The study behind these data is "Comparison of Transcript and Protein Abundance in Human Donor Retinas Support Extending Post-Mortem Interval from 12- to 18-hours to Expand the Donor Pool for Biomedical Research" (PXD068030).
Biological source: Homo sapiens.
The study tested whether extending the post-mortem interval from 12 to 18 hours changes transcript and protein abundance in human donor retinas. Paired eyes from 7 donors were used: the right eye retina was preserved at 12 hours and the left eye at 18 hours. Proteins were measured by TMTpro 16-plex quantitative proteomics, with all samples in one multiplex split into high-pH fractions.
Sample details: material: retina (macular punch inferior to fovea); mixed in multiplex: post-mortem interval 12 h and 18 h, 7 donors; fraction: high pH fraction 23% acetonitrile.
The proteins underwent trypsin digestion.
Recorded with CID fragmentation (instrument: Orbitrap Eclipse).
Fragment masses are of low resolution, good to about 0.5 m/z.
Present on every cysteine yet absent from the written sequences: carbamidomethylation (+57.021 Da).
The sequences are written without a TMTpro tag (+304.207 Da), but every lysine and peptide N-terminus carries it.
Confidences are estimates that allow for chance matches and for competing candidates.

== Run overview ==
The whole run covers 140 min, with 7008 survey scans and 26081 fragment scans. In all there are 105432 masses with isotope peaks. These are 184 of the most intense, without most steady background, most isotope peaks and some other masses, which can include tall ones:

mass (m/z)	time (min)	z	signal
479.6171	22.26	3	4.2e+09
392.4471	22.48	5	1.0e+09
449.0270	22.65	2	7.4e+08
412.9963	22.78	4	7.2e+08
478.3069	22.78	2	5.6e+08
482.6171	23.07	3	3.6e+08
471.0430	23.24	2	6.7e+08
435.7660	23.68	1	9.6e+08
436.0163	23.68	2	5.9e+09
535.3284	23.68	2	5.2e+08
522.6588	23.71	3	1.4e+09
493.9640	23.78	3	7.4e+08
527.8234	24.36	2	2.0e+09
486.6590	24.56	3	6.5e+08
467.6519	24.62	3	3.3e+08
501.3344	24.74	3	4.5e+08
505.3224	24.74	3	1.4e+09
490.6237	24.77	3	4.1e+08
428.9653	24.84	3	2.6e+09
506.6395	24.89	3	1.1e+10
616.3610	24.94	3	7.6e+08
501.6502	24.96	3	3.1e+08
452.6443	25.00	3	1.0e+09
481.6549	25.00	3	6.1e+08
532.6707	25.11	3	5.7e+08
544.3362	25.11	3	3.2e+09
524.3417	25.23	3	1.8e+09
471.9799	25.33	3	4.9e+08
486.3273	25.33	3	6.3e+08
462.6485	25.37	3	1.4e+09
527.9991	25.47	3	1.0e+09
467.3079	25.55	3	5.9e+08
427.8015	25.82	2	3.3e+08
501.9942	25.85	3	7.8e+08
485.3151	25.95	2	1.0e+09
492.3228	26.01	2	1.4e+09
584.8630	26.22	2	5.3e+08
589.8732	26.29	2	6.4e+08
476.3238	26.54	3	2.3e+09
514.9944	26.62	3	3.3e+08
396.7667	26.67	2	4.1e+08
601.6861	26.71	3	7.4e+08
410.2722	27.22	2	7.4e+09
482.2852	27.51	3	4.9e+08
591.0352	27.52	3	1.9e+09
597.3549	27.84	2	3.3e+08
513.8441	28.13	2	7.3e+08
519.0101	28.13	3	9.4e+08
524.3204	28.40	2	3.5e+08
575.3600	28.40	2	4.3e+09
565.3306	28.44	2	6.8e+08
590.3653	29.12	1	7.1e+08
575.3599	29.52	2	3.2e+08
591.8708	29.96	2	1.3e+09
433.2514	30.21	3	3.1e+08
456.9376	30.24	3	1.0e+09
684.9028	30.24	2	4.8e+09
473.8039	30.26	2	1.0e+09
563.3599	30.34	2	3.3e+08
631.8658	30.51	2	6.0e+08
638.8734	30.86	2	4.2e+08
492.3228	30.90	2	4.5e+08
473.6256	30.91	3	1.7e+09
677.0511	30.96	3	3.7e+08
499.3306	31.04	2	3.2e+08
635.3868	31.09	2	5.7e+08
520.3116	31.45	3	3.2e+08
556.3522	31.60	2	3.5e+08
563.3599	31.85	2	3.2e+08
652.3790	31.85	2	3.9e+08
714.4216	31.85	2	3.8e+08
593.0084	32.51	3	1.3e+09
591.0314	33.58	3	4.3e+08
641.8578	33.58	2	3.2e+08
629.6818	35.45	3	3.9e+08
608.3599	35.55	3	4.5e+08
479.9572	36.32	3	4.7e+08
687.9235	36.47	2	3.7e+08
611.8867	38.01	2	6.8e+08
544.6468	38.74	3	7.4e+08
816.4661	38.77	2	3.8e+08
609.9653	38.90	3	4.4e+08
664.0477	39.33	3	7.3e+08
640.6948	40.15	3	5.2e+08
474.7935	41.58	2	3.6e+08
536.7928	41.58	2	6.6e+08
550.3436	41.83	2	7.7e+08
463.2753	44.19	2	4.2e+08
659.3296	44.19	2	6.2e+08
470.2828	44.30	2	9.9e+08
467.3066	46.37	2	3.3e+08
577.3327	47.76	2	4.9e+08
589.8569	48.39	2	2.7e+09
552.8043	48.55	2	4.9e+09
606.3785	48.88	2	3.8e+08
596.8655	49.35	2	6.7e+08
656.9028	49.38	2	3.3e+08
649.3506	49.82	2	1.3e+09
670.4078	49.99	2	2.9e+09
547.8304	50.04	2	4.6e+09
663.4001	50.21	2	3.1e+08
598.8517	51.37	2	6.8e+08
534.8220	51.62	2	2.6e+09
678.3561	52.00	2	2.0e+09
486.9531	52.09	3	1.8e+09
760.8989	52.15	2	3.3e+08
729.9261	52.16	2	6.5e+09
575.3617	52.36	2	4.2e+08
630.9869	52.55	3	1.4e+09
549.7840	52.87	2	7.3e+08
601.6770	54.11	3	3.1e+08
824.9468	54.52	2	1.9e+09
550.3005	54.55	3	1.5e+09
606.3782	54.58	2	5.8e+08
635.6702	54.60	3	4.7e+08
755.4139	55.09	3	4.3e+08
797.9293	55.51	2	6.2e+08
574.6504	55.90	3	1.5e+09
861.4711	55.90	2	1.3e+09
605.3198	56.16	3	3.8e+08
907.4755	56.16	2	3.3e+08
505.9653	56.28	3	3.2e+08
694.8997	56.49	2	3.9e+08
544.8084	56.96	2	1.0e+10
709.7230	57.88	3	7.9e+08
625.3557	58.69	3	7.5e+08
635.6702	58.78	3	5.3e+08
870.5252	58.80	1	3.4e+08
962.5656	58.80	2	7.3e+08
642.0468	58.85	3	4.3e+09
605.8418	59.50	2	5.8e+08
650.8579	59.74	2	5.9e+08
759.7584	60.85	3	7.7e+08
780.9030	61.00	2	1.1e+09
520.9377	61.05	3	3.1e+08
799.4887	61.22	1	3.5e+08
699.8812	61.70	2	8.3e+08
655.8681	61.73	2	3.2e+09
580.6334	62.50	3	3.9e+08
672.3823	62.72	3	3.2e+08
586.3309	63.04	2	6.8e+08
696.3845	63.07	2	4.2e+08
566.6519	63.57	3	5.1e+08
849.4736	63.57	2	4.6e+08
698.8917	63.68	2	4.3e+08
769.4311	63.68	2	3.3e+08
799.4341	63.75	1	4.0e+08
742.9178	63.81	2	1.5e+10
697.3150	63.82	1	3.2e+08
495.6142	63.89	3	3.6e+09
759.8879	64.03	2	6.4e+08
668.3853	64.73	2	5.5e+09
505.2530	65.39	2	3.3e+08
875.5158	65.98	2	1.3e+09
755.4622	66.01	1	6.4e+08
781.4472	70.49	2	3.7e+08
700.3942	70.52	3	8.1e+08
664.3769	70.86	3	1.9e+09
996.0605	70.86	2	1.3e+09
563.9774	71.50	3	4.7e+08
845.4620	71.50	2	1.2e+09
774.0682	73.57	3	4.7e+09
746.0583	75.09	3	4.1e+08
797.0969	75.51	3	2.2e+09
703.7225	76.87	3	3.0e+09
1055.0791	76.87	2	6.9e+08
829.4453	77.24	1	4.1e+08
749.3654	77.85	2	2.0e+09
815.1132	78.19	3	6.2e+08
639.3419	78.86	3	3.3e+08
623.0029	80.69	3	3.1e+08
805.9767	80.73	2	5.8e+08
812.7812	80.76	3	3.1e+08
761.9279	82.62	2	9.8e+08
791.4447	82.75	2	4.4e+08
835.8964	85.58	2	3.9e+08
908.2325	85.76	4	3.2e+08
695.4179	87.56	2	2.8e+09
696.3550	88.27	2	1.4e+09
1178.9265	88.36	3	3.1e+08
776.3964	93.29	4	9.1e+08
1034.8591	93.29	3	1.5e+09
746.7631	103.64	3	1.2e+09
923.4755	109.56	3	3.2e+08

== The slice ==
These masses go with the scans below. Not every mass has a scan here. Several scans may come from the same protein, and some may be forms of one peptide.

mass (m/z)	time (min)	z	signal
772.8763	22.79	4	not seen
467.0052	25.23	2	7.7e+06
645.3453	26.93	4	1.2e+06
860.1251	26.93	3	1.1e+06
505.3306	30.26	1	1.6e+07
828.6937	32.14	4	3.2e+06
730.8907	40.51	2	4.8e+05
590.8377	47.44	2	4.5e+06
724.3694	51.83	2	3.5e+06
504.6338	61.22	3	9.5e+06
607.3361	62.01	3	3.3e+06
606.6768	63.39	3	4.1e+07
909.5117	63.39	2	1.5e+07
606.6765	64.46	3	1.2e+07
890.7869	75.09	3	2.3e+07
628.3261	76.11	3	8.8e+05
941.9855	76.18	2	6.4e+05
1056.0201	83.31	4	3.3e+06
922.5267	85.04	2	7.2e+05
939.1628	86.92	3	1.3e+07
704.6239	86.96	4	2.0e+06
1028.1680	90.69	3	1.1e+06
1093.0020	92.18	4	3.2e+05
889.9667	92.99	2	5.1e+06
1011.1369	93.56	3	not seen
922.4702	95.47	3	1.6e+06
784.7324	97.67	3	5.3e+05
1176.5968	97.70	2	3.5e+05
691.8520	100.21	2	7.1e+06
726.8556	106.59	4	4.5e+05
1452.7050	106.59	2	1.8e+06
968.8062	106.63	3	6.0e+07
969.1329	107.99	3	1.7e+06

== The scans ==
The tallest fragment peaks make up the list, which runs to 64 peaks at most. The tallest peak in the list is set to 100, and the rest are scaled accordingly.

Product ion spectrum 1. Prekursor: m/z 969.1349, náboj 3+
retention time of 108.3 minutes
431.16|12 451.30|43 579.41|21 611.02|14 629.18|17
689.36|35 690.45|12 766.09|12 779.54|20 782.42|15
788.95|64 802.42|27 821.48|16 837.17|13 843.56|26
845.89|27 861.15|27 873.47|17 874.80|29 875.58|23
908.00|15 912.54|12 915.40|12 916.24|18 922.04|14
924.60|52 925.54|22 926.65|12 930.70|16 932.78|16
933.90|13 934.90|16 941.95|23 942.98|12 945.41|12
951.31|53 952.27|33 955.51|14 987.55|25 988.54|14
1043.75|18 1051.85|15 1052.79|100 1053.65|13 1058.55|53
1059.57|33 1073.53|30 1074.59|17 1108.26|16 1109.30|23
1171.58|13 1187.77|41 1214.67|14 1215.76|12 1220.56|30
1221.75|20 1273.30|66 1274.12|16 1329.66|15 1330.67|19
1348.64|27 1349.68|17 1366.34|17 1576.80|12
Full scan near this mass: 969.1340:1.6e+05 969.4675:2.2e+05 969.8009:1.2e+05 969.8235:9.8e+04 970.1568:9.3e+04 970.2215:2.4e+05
Fragment matches:
- 689.36: y6
- 802.42: y7
- 873.47: y8
- 987.55: y9
- 1058.55: y10
- 579.41: y11^2+
- 1214.67: y12
- 1329.66: y13
- 779.54: y15^2+
- 843.56: y16^2+
- 1073.53: b6
- 1220.56: b7
- 1348.64: b8
- 1576.80: b10
- 788.95: b10^2+
- 874.80: b12^2+
- 924.60: b13^2+
- 1052.79: b16^2+
- 1109.30: b17^2+
- 1273.30: b20^2+
- 1366.34: b22^2+
- 908.00: y17-H2O^2+
- 951.31: b14-H2O^2+
- 1043.75: b16-H2O^2+
- 1330.67: b8-H2O or b21^2+
- 690.45: y6 M+1
- 988.54: y9 M+1
- 1059.57: y10 M+1
- 1074.59: b6 M+1
- 1215.76: y12 M+1
- 1221.75: b7 M+1
- 1349.68: b8 M+1
Suggested sequence: IYDDDFFQN[Deamidated]LDGVANALDNVDAR
Chance of being right: 75%
Alternative assignments: IYDDDFFQ[Deamidated]NLDGVANALDNVDAR (confidence 15%)
From: Ubiquitin-like modifier-activating enzyme 1 (UBA1, P22314)

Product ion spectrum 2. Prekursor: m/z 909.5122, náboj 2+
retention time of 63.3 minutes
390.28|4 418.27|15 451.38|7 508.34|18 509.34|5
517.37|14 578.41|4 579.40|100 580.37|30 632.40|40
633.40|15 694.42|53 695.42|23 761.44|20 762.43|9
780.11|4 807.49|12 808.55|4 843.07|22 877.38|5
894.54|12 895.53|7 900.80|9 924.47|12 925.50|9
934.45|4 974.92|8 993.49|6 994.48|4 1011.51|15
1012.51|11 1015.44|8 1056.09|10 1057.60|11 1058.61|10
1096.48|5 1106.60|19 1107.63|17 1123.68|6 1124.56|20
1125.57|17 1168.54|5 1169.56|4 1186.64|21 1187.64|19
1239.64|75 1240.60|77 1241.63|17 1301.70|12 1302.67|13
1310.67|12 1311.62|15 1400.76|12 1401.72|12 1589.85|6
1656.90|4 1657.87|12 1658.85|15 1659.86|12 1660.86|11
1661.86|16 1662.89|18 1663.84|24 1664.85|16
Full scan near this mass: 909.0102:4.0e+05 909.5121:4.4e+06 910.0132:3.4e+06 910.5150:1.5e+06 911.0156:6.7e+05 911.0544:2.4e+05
Fragment matches:
- 451.38: y1
- 508.34: y2
- 579.40: y3
- 694.42: y4
- 807.49: y5
- 894.54: y6
- 1057.60: y7
- 1186.64: y8
- 1301.70: y9
- 1400.76: y10
- 418.27: b1
- 517.37: b2
- 632.40: b3
- 761.44: b4
- 924.47: b5
- 1011.51: b6
- 1124.56: b7
- 1239.64: b8
- 1310.67: b9
- 877.38: y6-NH3
- 1168.54: y8-H2O
- 993.49: b6-H2O
- 1106.60: b7-H2O
- 390.28: a1
- 900.80: p-H2O^2+
- 509.34: y2 M+1
- 580.37: y3 M+1
- 633.40: b3 M+1
- 695.42: y4 M+1
- 762.43: b4 M+1
- 808.55: y5 M+1
- 895.53: y6 M+1
- 925.50: b5 M+1
- 994.48: b6-H2O M+1
- 1012.51: b6 M+1
- 1107.63: b7-H2O M+1
- 1125.57: b7 M+1
- 1187.64: y8 M+1
- 1401.72: y10 M+1
Suggested sequence: LVDEYSLN[Deamidated]AGK
Chance of being right: 99%
From: Hexokinase-1 (HK1, P19367)

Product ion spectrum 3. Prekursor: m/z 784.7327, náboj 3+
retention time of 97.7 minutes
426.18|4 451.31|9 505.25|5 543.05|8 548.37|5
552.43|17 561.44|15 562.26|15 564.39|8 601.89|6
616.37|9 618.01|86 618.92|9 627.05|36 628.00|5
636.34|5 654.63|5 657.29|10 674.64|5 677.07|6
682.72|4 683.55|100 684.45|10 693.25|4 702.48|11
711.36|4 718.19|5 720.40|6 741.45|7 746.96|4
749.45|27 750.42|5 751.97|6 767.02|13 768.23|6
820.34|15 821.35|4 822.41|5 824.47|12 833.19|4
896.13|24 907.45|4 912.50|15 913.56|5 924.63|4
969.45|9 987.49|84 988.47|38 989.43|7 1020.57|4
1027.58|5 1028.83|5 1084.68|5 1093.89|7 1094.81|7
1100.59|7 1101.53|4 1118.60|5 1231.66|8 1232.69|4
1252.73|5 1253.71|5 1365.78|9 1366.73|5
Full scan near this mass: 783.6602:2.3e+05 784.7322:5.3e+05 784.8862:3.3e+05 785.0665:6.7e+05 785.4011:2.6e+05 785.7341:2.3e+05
Fragment matches:
- 505.25: y4
- 562.26: y5
- 987.49: y10
- 1100.59: y11
- 1231.66: y12
- 824.47: b5
- 1020.57: b7
- 561.44: b8^2+
- 1252.73: b9
- 627.05: b9^2+
- 1365.78: b10
- 683.55: b10^2+
- 896.13: b15^2+
- 924.63: b16^2+
- 969.45: y10-H2O
- 988.47: y10 M+1
- 1101.53: y11 M+1
- 1232.69: y12 M+1
- 1253.71: b9 M+1
- 1366.73: b10 M+1
Suggested sequence: VEGSFPVTMLPGDGVGPELM[Oxidation]
Chance of being right: 90%
Alternative assignments: VEGSFPVTMLPGDGVGP[Oxidation]ELM (confidence 10%)
From: Isocitrate dehydrogenase [NAD] subunit beta, mitochondrial (IDH3B, O43837)

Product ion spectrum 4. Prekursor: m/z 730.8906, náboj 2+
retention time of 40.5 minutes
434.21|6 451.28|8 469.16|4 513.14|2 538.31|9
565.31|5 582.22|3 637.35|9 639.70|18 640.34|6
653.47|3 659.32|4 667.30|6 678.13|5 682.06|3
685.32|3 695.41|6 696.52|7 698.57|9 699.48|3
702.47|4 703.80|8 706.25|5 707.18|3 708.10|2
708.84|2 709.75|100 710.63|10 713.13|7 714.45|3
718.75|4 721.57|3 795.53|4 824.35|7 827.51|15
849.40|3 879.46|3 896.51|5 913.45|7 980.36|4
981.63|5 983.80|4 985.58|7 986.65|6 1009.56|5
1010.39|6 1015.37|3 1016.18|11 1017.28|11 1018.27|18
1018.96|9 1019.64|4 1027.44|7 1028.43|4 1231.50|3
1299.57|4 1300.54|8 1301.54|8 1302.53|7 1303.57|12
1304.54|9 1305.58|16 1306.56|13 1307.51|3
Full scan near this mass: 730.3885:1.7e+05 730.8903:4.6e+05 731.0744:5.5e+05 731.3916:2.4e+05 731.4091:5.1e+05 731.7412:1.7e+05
Fragment matches: nothing assigned
Suggested sequence: unassigned

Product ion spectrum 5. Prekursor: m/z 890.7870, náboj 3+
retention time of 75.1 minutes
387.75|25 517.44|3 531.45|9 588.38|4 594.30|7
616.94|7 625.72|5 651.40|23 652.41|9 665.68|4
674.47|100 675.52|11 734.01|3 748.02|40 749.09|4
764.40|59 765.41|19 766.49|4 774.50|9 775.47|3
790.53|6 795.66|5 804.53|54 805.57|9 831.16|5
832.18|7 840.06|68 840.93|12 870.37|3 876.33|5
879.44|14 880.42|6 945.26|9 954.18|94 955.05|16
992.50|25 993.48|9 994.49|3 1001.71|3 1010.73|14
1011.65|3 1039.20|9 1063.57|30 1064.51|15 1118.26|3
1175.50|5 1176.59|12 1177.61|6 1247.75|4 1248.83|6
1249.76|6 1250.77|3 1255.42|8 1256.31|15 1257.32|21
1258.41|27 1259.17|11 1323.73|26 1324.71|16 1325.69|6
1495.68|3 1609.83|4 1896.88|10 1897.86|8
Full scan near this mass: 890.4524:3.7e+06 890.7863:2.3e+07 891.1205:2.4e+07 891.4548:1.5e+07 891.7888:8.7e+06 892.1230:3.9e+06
Fragment matches:
- 594.30: y5
- 651.40: y6
- 764.40: y7
- 879.44: y8
- 992.50: y9
- 1063.57: y10
- 1176.59: y11
- 1323.73: y12
- 1495.68: y14
- 1609.83: y15
- 1896.88: y18
- 774.50: b4
- 387.75: b4^2+
- 531.45: b7^2+
- 588.38: b8^2+
- 616.94: b9^2+
- 674.47: b10^2+
- 748.02: b11^2+
- 804.53: b12^2+
- 840.06: b13^2+
- 954.18: b15^2+
- 1010.73: b16^2+
- 1039.20: b17^2+
- 1118.26: b19^2+
- 1248.83: b21^2+
- 945.26: b15-H2O^2+
- 1001.71: b16-H2O^2+
- 652.41: y6 M+1
- 765.41: y7 M+1
- 775.47: b4 M+1
- 880.42: y8 M+1
- 993.48: y9 M+1
- 1064.51: y10 M+1
- 1177.61: y11 M+1
- 1324.71: y12 M+1
- 1897.86: y18 M+1
Suggested sequence: RTPDGTENGDFLALDLGGTNFR
Chance of being right: 99%
From: Hexokinase-1 (HK1, P19367)

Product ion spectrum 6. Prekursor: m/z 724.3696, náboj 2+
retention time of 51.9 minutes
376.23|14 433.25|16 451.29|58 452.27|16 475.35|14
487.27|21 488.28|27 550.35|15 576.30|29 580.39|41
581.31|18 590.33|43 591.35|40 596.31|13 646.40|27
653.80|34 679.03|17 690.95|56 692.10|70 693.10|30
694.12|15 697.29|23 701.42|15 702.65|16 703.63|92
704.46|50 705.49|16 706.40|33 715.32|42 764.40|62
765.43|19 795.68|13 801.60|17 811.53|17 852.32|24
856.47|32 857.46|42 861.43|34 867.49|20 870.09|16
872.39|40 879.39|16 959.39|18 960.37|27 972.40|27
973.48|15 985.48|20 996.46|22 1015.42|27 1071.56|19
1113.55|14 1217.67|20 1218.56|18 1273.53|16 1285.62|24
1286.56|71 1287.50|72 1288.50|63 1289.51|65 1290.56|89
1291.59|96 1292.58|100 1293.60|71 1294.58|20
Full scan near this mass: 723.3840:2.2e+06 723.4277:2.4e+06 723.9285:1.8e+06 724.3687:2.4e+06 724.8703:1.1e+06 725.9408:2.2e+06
Fragment matches:
- 576.30: y4
- 852.32: y6
- 1015.42: y7
- 433.25: b1
- 596.31: b2
- 872.39: b4
- 985.48: b5
- 1113.55: b6
- 1273.53: b7
Suggested sequence: QYFELQCR
Chance of being right: 90%
From: Serine/threonine-protein kinase TAO2 (TAOK2, Q9UL54)

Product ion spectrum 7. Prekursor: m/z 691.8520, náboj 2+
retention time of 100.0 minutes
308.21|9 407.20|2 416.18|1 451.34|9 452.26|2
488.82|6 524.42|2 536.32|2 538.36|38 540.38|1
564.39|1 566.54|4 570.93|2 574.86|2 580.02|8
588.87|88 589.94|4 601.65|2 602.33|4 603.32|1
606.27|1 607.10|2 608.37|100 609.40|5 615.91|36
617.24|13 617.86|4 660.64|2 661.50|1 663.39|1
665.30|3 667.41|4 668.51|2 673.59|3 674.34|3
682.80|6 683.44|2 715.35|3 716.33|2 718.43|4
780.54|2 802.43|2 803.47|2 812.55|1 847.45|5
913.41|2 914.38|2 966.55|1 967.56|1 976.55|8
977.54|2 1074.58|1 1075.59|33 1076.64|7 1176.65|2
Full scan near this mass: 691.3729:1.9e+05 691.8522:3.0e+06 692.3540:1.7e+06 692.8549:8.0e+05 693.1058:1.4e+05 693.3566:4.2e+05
Fragment matches:
- 308.21: y3
- 536.32: y5
- 665.30: y6
- 718.43: b3
- 847.45: b4
- 976.55: b5
- 1075.59: b6
- 1176.65: b7
- 682.80: p-H2O^2+
- 977.54: b5 M+1
- 1076.64: b6 M+1
Suggested sequence: NWIEEVTGM
Chance of being right: 85%
From: Calponin-3 (CNN3, Q15417)

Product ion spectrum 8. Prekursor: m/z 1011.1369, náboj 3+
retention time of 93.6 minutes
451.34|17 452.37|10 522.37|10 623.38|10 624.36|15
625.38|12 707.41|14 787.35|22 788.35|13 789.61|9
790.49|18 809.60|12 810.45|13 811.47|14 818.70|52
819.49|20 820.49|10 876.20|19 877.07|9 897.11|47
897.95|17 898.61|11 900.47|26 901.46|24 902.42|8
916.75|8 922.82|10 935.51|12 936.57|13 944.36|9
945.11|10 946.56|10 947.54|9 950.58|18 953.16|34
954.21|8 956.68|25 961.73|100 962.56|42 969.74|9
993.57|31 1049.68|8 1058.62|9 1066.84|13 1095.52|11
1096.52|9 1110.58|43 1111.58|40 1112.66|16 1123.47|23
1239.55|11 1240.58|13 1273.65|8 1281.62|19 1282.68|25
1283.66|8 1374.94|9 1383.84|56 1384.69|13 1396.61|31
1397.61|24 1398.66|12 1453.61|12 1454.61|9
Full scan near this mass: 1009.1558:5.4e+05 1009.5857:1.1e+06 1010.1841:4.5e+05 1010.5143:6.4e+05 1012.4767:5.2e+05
Fragment matches:
- 624.36: y5
- 787.35: y6
- 900.47: y7
- 1110.58: y9
- 1239.55: y10
- 818.70: y14^2+
- 876.20: y15^2+
- 707.41: b3
- 935.51: b5
- 1095.52: b6
- 1281.62: b7
- 1396.61: b8
- 1453.61: b9
- 897.11: b12^2+
- 961.73: b13^2+
- 1066.84: b15^2+
- 788.35: y6 M+1
- 1096.52: b6 M+1
- 1397.61: b8 M+1
- 1454.61: b9 M+1
Suggested sequence: CLELDCWDGPNQEPIIYHGYTF
Chance of being right: 99%
From: 1-phosphatidylinositol 4,5-bisphosphate phosphodiesterase delta-1 (PLCD1, P51178)

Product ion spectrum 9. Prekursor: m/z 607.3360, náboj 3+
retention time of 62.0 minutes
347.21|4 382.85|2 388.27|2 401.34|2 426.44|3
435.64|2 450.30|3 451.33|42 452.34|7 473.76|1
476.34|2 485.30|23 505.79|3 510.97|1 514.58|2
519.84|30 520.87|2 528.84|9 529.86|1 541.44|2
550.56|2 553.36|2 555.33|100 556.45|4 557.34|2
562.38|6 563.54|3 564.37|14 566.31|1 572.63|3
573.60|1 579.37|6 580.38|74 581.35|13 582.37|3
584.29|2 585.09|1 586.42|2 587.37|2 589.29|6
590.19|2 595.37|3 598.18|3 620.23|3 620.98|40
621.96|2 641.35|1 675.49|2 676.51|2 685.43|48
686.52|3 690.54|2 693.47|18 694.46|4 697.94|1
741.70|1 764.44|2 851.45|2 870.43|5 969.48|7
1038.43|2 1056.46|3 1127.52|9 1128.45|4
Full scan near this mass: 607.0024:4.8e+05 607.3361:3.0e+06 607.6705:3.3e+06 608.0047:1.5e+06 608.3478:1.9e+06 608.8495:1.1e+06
Fragment matches:
- 451.33: y1
- 580.38: y2
- 693.47: y3
- 347.21: y3^2+
- 764.44: y4
- 426.44: y5^2+
- 452.34: b1
- 870.43: b5
- 969.48: b6
- 485.30: b6^2+
- 1056.46: b7
- 528.84: b7^2+
- 1127.52: b8
- 564.37: b8^2+
- 620.98: b9^2+
- 562.38: y2-H2O
- 519.84: b7-H2O^2+
- 555.33: b8-H2O^2+
- 581.35: y2 M+1
- 694.46: y3 M+1
- 1128.45: b8 M+1
Suggested sequence: FN[Deamidated]TSDVSAIEK
Chance of being right: 70%
From: Hexokinase-1 (HK1, P19367), if the peptide is right

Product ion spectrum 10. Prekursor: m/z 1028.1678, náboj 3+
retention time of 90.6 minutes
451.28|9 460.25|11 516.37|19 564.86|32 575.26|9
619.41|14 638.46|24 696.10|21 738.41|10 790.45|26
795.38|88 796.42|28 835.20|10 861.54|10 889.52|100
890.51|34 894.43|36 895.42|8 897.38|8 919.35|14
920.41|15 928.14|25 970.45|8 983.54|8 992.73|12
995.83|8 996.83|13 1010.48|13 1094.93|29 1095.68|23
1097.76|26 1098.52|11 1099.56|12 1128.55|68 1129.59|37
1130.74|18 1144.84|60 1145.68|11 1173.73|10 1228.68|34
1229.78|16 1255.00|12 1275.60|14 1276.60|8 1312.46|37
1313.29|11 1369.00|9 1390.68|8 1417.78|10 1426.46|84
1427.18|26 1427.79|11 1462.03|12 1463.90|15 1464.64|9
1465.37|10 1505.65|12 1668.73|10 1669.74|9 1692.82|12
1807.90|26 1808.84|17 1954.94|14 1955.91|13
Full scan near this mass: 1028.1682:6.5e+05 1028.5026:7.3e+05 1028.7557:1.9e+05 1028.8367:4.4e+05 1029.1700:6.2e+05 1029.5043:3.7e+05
Fragment matches:
- 460.25: y4
- 575.26: y5
- 738.41: y6
- 795.38: y7
- 894.43: y8
- 516.37: y9^2+
- 1128.55: y10
- 564.86: y10^2+
- 1275.60: y11
- 638.46: y11^2+
- 1390.68: y12
- 696.10: y12^2+
- 1505.65: y13
- 1668.73: y14
- 835.20: y14^2+
- 928.14: y15^2+
- 992.73: y16^2+
- 1097.76: y18^2+
- 619.41: b3
- 790.45: b5
- 889.52: b6
- 1099.56: b8
- 1228.68: b9
- 1692.82: b12
- 1807.90: b13
- 1954.94: b14
- 1094.93: b16^2+
- 1144.84: b17^2+
- 1255.00: b19^2+
- 1312.46: b20^2+
- 1369.00: b21^2+
- 1426.46: b22^2+
- 983.54: y16-H2O^2+
- 861.54: a6
- 796.42: y7 M+1
- 890.51: b6 M+1
- 895.42: y8 M+1
- 1129.59: y10 M+1
- 1229.78: b9 M+1
- 1276.60: y11 M+1
- 1669.74: y14 M+1
- 1808.84: b13 M+1
- 1955.91: b14 M+1
Suggested sequence: NTVGNVPLEWYDDFPHVGYDLDGR
Chance of being right: 99%
From: Ribosome biogenesis protein BOP1 (BOP1, Q14137)

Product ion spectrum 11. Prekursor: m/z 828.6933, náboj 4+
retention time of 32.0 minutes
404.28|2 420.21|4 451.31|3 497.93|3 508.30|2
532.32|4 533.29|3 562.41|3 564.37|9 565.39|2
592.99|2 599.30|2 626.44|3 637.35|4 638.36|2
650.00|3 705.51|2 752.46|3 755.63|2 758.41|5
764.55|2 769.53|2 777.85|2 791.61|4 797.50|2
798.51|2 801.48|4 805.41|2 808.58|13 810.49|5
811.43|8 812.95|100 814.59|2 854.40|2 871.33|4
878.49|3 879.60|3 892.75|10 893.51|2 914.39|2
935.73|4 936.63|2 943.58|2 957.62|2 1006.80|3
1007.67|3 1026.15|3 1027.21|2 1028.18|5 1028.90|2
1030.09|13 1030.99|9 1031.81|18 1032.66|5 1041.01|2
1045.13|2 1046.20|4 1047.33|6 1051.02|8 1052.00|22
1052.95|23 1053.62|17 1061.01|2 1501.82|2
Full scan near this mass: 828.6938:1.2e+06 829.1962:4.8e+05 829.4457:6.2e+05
Fragment matches:
- 451.31: y1
- 508.30: y2
- 637.35: y3
- 752.46: y4
- 650.00: y6^2+
- 497.93: b3^2+
- 626.44: b5^2+
- 764.55: b7^2+
- 892.75: b14^3+ or y10^2+
- 638.36: y3 M+1
Suggested sequence: KQEEQM[Oxidation]ETEQQNKDEGK
Chance of being right: 90%
From: PC4 and SFRS1-interacting protein (PSIP1, O75475)

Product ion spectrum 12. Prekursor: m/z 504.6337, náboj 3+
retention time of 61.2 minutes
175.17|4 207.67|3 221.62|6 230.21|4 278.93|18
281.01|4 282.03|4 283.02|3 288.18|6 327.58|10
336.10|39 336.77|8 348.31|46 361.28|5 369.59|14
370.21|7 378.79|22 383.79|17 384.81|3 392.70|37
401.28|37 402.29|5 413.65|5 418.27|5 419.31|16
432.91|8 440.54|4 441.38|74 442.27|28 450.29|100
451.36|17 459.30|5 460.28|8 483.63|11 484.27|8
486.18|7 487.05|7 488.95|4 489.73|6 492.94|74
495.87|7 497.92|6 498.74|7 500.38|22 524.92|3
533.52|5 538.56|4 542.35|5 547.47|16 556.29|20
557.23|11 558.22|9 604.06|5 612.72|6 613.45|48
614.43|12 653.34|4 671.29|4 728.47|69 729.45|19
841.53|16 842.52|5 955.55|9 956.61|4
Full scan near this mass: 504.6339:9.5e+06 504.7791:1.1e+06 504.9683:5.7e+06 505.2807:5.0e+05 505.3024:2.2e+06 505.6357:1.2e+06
Fragment matches:
- 175.17: y1
- 288.18: y2
- 401.28: y3
- 500.38: y4
- 613.45: y5
- 728.47: y6
- 841.53: y7
- 955.55: y8
- 221.62: b1^2+
- 671.29: b3
- 336.10: b3^2+
- 392.70: b4^2+
- 450.29: b5^2+
- 556.29: b7^2+
- 653.34: b3-H2O
- 441.38: b5-H2O^2+
- 547.47: b7-H2O^2+
- 402.29: y3 M+1
- 614.43: y5 M+1
- 729.45: y6 M+1
- 842.52: y7 M+1
- 956.61: y8 M+1
Suggested sequence: HN[Deamidated]NLDLVIIR
Chance of being right: 90%
Alternative assignments: HNN[Deamidated]LDLVIIR (confidence 5%)
From: Isocitrate dehydrogenase [NAD] subunit beta, mitochondrial (IDH3B, O43837)

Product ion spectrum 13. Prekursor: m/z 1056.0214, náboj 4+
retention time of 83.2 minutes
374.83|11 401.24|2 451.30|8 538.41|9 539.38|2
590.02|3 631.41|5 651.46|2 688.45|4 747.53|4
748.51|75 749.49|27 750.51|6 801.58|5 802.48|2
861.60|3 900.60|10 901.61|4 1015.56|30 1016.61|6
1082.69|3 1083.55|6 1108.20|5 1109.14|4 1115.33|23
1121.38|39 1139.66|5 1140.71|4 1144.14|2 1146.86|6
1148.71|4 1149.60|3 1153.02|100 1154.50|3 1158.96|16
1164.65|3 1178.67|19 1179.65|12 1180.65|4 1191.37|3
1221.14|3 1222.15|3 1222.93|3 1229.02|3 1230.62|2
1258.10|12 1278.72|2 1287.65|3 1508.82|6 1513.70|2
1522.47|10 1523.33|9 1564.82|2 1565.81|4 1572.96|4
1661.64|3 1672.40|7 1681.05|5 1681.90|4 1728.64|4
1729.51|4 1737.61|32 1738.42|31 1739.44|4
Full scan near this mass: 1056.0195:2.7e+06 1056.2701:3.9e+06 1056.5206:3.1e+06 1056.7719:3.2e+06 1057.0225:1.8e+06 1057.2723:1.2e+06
Fragment matches:
- 451.30: y1
- 538.41: y2
- 651.46: y3
- 748.51: y4
- 374.83: y4^2+
- 861.60: y5
- 1121.38: y14^2+
- 1522.47: y21^2+
- 631.41: b4
- 688.45: b5
- 801.58: b6
- 900.60: b7
- 1015.56: b8
- 1178.67: b9
- 1572.96: b23^2+
- 1737.61: b26^2+
- 749.49: y4 M+1
- 802.48: b6 M+1
- 901.61: b7 M+1
- 1016.61: b8 M+1
- 1179.65: b9 M+1
Suggested sequence: GGLVGLVDYPDDDEDDDEDEDKEDTLPLSK
Chance of being right: 99%
From: Serine/threonine-protein phosphatase 4 regulatory subunit 3A (PPP4R3A, Q6IN85)

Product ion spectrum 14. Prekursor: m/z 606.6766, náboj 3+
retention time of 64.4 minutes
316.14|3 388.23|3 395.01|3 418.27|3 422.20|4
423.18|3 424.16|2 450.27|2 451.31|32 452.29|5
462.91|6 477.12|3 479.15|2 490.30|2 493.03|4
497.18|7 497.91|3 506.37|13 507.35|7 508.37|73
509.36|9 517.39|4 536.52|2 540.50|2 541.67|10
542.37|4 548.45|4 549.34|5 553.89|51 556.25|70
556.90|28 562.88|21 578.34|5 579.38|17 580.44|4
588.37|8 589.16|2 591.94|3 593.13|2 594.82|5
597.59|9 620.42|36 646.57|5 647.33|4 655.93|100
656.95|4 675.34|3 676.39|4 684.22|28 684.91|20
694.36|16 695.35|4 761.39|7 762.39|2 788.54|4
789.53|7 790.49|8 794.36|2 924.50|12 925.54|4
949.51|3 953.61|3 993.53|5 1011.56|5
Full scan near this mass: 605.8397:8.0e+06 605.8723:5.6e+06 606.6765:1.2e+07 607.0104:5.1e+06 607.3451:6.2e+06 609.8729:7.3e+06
The same neutral mass as scan 2, in a different charge state. Shared peaks include scan 2's b2, b4, b5, b6, y1, y2, y3 and y4.
Fragment matches:
- 451.31: y1
- 508.37: y2
- 579.38: y3
- 694.36: y4
- 418.27: b1
- 517.39: b2
- 761.39: b4
- 924.50: b5
- 1011.56: b6
- 506.37: b6^2+
- 562.88: b7^2+
- 620.42: b8^2+
- 655.93: b9^2+
- 684.22: b10^2+
- 490.30: y2-H2O
- 676.39: y4-H2O
- 790.49: y5-NH3
- 993.53: b6-H2O
- 553.89: b7-H2O^2+
- 452.29: y1 M+1
- 509.36: y2 M+1
- 580.44: y3 M+1
- 695.35: y4 M+1
- 762.39: b4 M+1
- 925.54: b5 M+1
Suggested sequence: LVDEYSLN[Deamidated]AGK
Chance of being right: 99%
From: Hexokinase-1 (HK1, P19367)

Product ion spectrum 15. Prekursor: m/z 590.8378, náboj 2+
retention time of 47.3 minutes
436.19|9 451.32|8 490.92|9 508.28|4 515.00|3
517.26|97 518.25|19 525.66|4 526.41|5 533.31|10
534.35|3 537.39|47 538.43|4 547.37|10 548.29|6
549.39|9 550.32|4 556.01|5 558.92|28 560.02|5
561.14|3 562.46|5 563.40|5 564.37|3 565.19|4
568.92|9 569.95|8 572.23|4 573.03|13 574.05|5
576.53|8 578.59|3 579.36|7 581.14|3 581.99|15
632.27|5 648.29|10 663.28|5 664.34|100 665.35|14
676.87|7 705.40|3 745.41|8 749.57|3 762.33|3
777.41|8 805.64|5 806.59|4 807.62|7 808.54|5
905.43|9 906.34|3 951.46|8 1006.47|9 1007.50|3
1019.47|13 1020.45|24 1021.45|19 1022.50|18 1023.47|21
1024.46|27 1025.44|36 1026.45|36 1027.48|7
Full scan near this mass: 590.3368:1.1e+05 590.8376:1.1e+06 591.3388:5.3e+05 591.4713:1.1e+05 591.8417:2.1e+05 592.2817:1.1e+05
Fragment matches:
- 517.26: y4
- 632.27: y5
- 745.41: y6
- 436.19: b1
- 549.39: b2
- 664.34: b3
- 777.41: b4
- 905.43: b5
- 1006.47: b6
- 581.99: p-H2O^2+
- 518.25: y4 M+1
- 550.32: b2 M+1
- 665.35: b3 M+1
- 906.34: b5 M+1
- 1007.50: b6 M+1
Suggested sequence: MIDIQTR
Chance of being right: 98%
From: 18S rRNA (guanine-N(7))-methyltransferase (BUD23, O43709)

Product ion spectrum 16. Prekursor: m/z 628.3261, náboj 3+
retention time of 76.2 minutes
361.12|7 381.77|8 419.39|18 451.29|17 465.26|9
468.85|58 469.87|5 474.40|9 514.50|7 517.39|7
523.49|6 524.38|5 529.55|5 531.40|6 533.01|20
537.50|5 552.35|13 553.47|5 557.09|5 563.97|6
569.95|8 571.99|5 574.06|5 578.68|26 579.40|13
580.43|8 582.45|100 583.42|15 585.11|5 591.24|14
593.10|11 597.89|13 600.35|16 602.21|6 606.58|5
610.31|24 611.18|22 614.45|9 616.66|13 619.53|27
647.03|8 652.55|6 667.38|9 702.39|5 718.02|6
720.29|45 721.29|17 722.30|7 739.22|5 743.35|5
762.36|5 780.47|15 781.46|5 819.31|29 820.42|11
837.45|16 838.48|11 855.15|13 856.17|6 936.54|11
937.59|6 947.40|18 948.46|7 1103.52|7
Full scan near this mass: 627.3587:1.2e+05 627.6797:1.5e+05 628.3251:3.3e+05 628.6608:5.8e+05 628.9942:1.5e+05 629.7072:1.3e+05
Fragment matches:
- 361.12: y2
- 591.24: y4
- 720.29: y5
- 819.31: y6
- 947.40: y7
- 474.40: y7^2+
- 1103.52: y9
- 652.55: y11^2+
- 667.38: b3
- 780.47: b4
- 837.45: b5
- 419.39: b5^2+
- 936.54: b6
- 468.85: b6^2+
- 533.01: b7^2+
- 582.45: b8^2+
- 647.03: b9^2+
- 855.15: b12^2+
- 465.26: y7-H2O^2+
- 552.35: a2 or y9^2+
- 721.29: y5 M+1
- 781.46: b4 M+1
- 838.48: b5 M+1
- 937.59: b6 M+1
- 948.46: y7 M+1
Suggested sequence: FQSIGVQVEDDWR
Chance of being right: 99%
From: Disks large-associated protein 4 (DLGAP4, Q9Y2H0)

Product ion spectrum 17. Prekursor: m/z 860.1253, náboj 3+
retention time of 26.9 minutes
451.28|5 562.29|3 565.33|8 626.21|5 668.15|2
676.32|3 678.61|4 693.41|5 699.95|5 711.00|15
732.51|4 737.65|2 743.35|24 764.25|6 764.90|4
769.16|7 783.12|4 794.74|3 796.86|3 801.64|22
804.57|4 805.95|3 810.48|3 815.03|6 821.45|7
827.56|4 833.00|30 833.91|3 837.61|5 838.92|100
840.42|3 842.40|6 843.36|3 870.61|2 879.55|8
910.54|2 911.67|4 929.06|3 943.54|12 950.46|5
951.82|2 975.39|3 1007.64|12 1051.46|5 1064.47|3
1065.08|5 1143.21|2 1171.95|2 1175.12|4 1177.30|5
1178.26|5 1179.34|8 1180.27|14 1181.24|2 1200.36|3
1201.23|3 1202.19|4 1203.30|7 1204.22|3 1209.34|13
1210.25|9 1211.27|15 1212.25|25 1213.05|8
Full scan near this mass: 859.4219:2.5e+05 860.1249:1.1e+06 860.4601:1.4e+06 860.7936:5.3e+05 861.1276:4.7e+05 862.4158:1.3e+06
Fragment matches:
- 451.28: y1
- 565.33: y2
- 693.41: y3
- 821.45: y4
- 950.46: y5
- 1051.46: y6
- 943.54: b10^2+
- 1007.64: b11^2+
- 837.61: a2
Suggested sequence: KQEEQM[Oxidation]ETEQQNK
Chance of being right: 99%
From: PC4 and SFRS1-interacting protein (PSIP1, O75475)

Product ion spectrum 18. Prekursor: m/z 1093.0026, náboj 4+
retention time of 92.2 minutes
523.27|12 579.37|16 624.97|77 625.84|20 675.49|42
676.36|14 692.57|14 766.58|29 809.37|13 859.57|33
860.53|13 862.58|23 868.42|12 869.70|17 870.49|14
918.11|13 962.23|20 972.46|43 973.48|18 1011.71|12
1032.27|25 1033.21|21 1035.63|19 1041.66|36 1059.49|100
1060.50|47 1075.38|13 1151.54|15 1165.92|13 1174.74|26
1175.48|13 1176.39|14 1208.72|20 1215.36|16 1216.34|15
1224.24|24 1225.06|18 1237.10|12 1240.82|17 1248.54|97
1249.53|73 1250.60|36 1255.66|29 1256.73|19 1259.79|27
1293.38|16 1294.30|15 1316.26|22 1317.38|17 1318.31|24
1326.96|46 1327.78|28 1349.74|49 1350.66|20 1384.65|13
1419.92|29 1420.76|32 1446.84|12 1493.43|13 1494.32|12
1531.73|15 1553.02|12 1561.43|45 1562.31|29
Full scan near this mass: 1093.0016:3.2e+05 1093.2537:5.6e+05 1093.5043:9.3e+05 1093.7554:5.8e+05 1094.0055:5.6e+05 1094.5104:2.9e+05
Fragment matches:
- 523.27: y4
- 868.42: y7
- 1151.54: y10
- 1248.54: y11
- 624.97: y11^2+
- 1349.74: y12
- 675.49: y12^2+
- 1011.71: y18^2+
- 1240.82: y22^2+
- 1326.96: y24^2+
- 1419.92: y25^2+
- 1493.43: y26^2+
- 809.37: b5
- 972.46: b6
- 1059.49: b7
- 1255.66: b9
- 1384.65: b10
- 1531.73: b11
- 859.57: b12^2+
- 1174.74: b18^2+
- 1224.24: b19^2+
- 1259.79: b20^2+
- 1316.26: b21^2+
- 1446.84: b23^2+
- 1561.43: b25^2+
- 973.48: b6 M+1
- 1060.50: b7 M+1
- 1249.53: y11 M+1
- 1256.73: b9 M+1
- 1350.66: y12 M+1
Suggested sequence: TDSSNYSPVEM[Oxidation]WN[Deamidated]GGCQIVALNFQTPGPEMDVYQGR
Chance of being right: 65%
Alternative assignments: TDSSNYSPVEM[Oxidation]WNGGCQ[Deamidated]IVALNFQTPGPEMDVYQGR (confidence 5%)
From: 1-phosphatidylinositol 4,5-bisphosphate phosphodiesterase delta-1 (PLCD1, P51178), if the peptide is right

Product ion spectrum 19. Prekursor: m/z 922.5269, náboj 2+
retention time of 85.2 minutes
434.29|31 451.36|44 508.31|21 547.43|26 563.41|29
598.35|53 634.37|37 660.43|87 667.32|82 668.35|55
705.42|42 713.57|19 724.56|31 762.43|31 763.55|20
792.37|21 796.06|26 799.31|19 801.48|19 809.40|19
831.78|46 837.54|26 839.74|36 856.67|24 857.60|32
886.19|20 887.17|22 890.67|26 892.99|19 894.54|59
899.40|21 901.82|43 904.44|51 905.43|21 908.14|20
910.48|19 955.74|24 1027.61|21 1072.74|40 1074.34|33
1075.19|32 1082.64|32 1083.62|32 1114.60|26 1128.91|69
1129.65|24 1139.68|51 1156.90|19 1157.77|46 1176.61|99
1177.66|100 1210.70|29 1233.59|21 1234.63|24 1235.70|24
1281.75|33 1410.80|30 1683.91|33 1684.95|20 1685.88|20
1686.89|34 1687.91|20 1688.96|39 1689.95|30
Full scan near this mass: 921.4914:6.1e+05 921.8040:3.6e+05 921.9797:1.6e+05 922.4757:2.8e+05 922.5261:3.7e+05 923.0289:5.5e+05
Fragment matches:
- 801.48: y7
- 1082.64: y10
- 1139.68: y11
- 1210.70: y12
- 1281.75: y13
- 1410.80: y14
- 434.29: b1
- 563.41: b2
- 634.37: b3
- 705.42: b4
- 762.43: b5
- 1114.60: b9
- 713.57: y6-NH3
- 763.55: b5 M+1
Suggested sequence: EEAAGPALALSLIER
Chance of being right: 90%
From: 1-phosphatidylinositol 4,5-bisphosphate phosphodiesterase delta-1 (PLCD1, P51178)

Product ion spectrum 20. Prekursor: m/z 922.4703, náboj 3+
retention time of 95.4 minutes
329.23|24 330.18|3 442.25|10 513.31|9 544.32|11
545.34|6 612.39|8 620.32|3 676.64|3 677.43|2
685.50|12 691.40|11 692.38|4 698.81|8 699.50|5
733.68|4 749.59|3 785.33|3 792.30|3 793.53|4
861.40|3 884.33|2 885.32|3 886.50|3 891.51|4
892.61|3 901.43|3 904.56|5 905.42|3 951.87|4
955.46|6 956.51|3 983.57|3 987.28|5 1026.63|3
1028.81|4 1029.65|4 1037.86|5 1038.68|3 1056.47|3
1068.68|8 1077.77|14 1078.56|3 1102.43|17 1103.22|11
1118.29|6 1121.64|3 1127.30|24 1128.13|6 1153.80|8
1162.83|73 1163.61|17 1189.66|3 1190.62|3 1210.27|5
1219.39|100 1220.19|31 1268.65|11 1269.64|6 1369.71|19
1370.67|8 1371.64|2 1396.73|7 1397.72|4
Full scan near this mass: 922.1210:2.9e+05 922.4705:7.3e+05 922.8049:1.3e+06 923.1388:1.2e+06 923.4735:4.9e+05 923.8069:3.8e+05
Fragment matches:
- 329.23: y3
- 442.25: y4
- 513.31: y5
- 612.39: y6
- 1026.63: y9
- 1396.73: y13
- 698.81: y13^2+
- 749.59: y14^2+
- 620.32: b3
- 691.40: b4
- 891.51: b6
- 1121.64: b8
- 1268.65: b9
- 1369.71: b10
- 685.50: b10^2+
- 1077.77: b17^2+
- 1127.30: b18^2+
- 1162.83: b19^2+
- 1219.39: b20^2+
- 861.40: b14-H2O^2+
- 692.38: b4 M+1
- 892.61: b6 M+1
- 1269.64: b9 M+1
- 1370.67: b10 M+1
- 1397.72: y13 M+1
Suggested sequence: SEVASLDDFTPSGEWDIVALPGR
Chance of being right: 99%
From: Neuronal acetylcholine receptor subunit beta-2 (CHRNB2, P17787)

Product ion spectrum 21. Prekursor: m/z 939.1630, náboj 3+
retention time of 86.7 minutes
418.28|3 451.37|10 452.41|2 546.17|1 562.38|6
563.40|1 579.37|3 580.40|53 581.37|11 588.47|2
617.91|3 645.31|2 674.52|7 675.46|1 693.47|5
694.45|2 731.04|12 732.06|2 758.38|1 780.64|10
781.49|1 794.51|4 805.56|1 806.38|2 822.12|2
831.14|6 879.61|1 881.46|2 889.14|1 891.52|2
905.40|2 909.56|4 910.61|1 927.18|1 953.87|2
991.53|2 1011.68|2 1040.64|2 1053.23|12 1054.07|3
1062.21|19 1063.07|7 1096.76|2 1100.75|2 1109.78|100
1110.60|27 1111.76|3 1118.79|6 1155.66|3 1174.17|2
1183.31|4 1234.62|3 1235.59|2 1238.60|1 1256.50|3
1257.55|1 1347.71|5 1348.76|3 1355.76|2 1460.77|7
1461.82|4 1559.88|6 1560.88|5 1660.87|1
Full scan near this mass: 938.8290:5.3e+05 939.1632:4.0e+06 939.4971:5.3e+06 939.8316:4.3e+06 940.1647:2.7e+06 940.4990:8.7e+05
Fragment matches:
- 451.37: y1
- 580.40: y2
- 693.47: y3
- 794.51: y4
- 909.56: y5
- 1040.64: y6
- 1155.66: y7
- 418.28: b1
- 588.47: b3
- 991.53: b7
- 1234.62: b10
- 617.91: b10^2+
- 1347.71: b11
- 674.52: b11^2+
- 1460.77: b12
- 731.04: b12^2+
- 1559.88: b13
- 780.64: b13^2+
- 1660.87: b14
- 831.14: b14^2+
- 1062.21: b18^2+
- 1118.79: b19^2+
- 1183.31: b20^2+
- 562.38: y2-H2O
- 1053.23: b18-H2O^2+
- 1109.78: b19-H2O^2+
- 1174.17: b20-H2O^2+
- 452.41: y1 M+1
- 563.40: y2-H2O M+1
- 581.37: y2 M+1
- 694.45: y3 M+1
- 910.61: y5 M+1
- 1235.59: b10 M+1
- 1348.76: b11 M+1
- 1461.82: b12 M+1
- 1560.88: b13 M+1
Suggested sequence: IGLGCGEGGEIIVTDMDTIEK
Chance of being right: 99%
From: Ubiquitin-like modifier-activating enzyme 1 (UBA1, P22314)

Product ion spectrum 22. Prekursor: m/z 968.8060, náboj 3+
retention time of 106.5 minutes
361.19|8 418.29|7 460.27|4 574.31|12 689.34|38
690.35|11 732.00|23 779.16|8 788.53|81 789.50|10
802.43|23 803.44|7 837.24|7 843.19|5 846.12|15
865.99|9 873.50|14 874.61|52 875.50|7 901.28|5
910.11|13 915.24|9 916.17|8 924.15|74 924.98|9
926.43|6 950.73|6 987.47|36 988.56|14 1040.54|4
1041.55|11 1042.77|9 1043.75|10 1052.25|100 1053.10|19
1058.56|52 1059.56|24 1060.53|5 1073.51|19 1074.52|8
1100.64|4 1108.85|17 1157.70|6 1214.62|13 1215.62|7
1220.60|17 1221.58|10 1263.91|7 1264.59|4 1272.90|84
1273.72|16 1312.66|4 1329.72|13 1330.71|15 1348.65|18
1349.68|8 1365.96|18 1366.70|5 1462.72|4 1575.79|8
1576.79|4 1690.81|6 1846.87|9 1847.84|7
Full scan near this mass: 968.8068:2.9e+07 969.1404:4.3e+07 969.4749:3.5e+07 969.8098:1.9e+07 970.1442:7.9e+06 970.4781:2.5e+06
Fragment matches:
- 361.19: y3
- 460.27: y4
- 574.31: y5
- 689.34: y6
- 802.43: y7
- 873.50: y8
- 987.47: y9
- 1058.56: y10
- 1157.70: y11
- 1214.62: y12
- 1329.72: y13
- 779.16: y15^2+
- 843.19: y16^2+
- 418.29: b1
- 926.43: b5
- 1073.51: b6
- 1220.60: b7
- 1348.65: b8
- 1462.72: b9
- 732.00: b9^2+
- 1575.79: b10
- 788.53: b10^2+
- 1690.81: b11
- 846.12: b11^2+
- 874.61: b12^2+
- 1846.87: b13
- 924.15: b13^2+
- 1052.25: b16^2+
- 1108.85: b17^2+
- 1272.90: b20^2+
- 1365.96: b22^2+
- 1040.54: y10-H2O
- 1041.55: y10-NH3
- 1312.66: y13-NH3
- 915.24: b13-H2O^2+
- 690.35: y6 M+1
- 803.44: y7 M+1
- 988.56: y9 M+1
- 1059.56: y10 M+1
- 1074.52: b6 M+1
- 1215.62: y12 M+1
- 1221.58: b7 M+1
- 1349.68: b8 M+1
- 1576.79: b10 M+1
- 1847.84: b13 M+1
Suggested sequence: IYDDDFFQNLDGVANALDNVDAR
Chance of being right: 99%
From: Ubiquitin-like modifier-activating enzyme 1 (UBA1, P22314)

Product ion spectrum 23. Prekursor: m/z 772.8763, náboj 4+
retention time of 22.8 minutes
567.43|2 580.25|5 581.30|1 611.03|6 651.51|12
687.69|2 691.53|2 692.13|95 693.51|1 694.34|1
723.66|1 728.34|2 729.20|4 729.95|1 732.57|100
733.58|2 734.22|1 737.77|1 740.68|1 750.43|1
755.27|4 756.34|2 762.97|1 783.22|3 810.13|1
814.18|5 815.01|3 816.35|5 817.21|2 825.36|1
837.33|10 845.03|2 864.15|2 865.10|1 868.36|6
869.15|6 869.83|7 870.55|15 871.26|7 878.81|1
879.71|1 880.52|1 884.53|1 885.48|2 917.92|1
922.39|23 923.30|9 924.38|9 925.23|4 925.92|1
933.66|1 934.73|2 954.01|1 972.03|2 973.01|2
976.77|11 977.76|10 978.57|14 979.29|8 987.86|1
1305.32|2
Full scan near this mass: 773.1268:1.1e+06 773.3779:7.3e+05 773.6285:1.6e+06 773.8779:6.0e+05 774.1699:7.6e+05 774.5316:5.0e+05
Fragment matches: nothing assigned
Suggested sequence: not identified

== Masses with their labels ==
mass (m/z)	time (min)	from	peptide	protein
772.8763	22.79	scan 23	unknown	-
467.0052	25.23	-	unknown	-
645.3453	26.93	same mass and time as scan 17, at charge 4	KQEEQM[Oxidation]ETEQQNK	PSIP1
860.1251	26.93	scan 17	KQEEQM[Oxidation]ETEQQNK	PSIP1
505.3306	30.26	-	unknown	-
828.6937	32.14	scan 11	KQEEQM[Oxidation]ETEQQNKDEGK	PSIP1
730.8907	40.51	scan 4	unknown	-
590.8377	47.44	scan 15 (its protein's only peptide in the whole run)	MIDIQTR	BUD23 (rests on one peptide)
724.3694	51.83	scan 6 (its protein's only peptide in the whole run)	QYFELQCR	TAOK2 (rests on one peptide)
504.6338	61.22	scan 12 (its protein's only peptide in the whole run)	HN[Deamidated]NLDLVIIR (site uncertain)	IDH3B (rests on one peptide)
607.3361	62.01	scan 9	FN[Deamidated]TSDVSAIEK (uncertain)	HK1, if the peptide is right
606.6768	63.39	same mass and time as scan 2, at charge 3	LVDEYSLN[Deamidated]AGK	HK1
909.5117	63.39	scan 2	LVDEYSLN[Deamidated]AGK	HK1
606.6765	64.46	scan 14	LVDEYSLN[Deamidated]AGK	HK1
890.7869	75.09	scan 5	RTPDGTENGDFLALDLGGTNFR	HK1
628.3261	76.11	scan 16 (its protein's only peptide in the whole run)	FQSIGVQVEDDWR	DLGAP4 (rests on one peptide)
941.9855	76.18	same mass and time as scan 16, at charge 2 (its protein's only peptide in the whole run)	FQSIGVQVEDDWR	DLGAP4 (rests on one peptide)
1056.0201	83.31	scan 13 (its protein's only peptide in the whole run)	GGLVGLVDYPDDDEDDDEDEDKEDTLPLSK	PPP4R3A (rests on one peptide)
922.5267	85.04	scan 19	EEAAGPALALSLIER	PLCD1
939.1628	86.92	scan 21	IGLGCGEGGEIIVTDMDTIEK	UBA1
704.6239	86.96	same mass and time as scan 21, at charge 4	IGLGCGEGGEIIVTDMDTIEK	UBA1
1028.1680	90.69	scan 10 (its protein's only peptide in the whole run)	NTVGNVPLEWYDDFPHVGYDLDGR	BOP1 (rests on one peptide)
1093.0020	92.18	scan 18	TDSSNYSPVEM[Oxidation]WN[Deamidated]GGCQIVALNFQTPGPEMDVYQGR (uncertain)	PLCD1, if the peptide is right
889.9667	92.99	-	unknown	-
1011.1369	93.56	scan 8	CLELDCWDGPNQEPIIYHGYTF	PLCD1
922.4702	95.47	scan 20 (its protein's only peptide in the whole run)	SEVASLDDFTPSGEWDIVALPGR	CHRNB2 (rests on one peptide)
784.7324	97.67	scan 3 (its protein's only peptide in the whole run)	VEGSFPVTMLPGDGVGPELM[Oxidation] (site uncertain)	IDH3B (rests on one peptide)
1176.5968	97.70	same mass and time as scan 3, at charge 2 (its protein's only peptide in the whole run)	VEGSFPVTMLPGDGVGPELM[Oxidation] (site uncertain)	IDH3B (rests on one peptide)
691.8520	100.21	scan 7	NWIEEVTGM	CNN3
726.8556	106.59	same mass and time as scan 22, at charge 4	IYDDDFFQNLDGVANALDNVDAR	UBA1
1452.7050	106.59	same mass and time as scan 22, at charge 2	IYDDDFFQNLDGVANALDNVDAR	UBA1
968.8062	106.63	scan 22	IYDDDFFQNLDGVANALDNVDAR	UBA1
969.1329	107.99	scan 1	IYDDDFFQN[Deamidated]LDGVANALDNVDAR (site uncertain)	UBA1

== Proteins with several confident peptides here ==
- Scans 1, 21 and 22: 2 peptides of Ubiquitin-like modifier-activating enzyme 1 (UBA1, P22314). These scans cover residues 490-510 and 559-581 of its 1058 residues.
- Scans 2, 5 and 14: 2 peptides of Hexokinase-1 (HK1, P19367). These scans cover residues 518-539 and 728-738 of its 917 residues. Scan 9 may belong here too.
- Scans 3 and 12: 2 peptides of Isocitrate dehydrogenase [NAD] subunit beta, mitochondrial (IDH3B, O43837). These scans cover residues 45-64 and 155-164 of its 385 residues.
- Scans 8 and 19: 2 peptides of 1-phosphatidylinositol 4,5-bisphosphate phosphodiesterase delta-1 (PLCD1, P51178). These scans cover residues 243-257 and 339-360 of its 756 residues. Scan 18 may belong here too.
- Scans 11 and 17: 2 peptides of PC4 and SFRS1-interacting protein (PSIP1, O75475). These scans cover residues 317-333 of its 530 residues.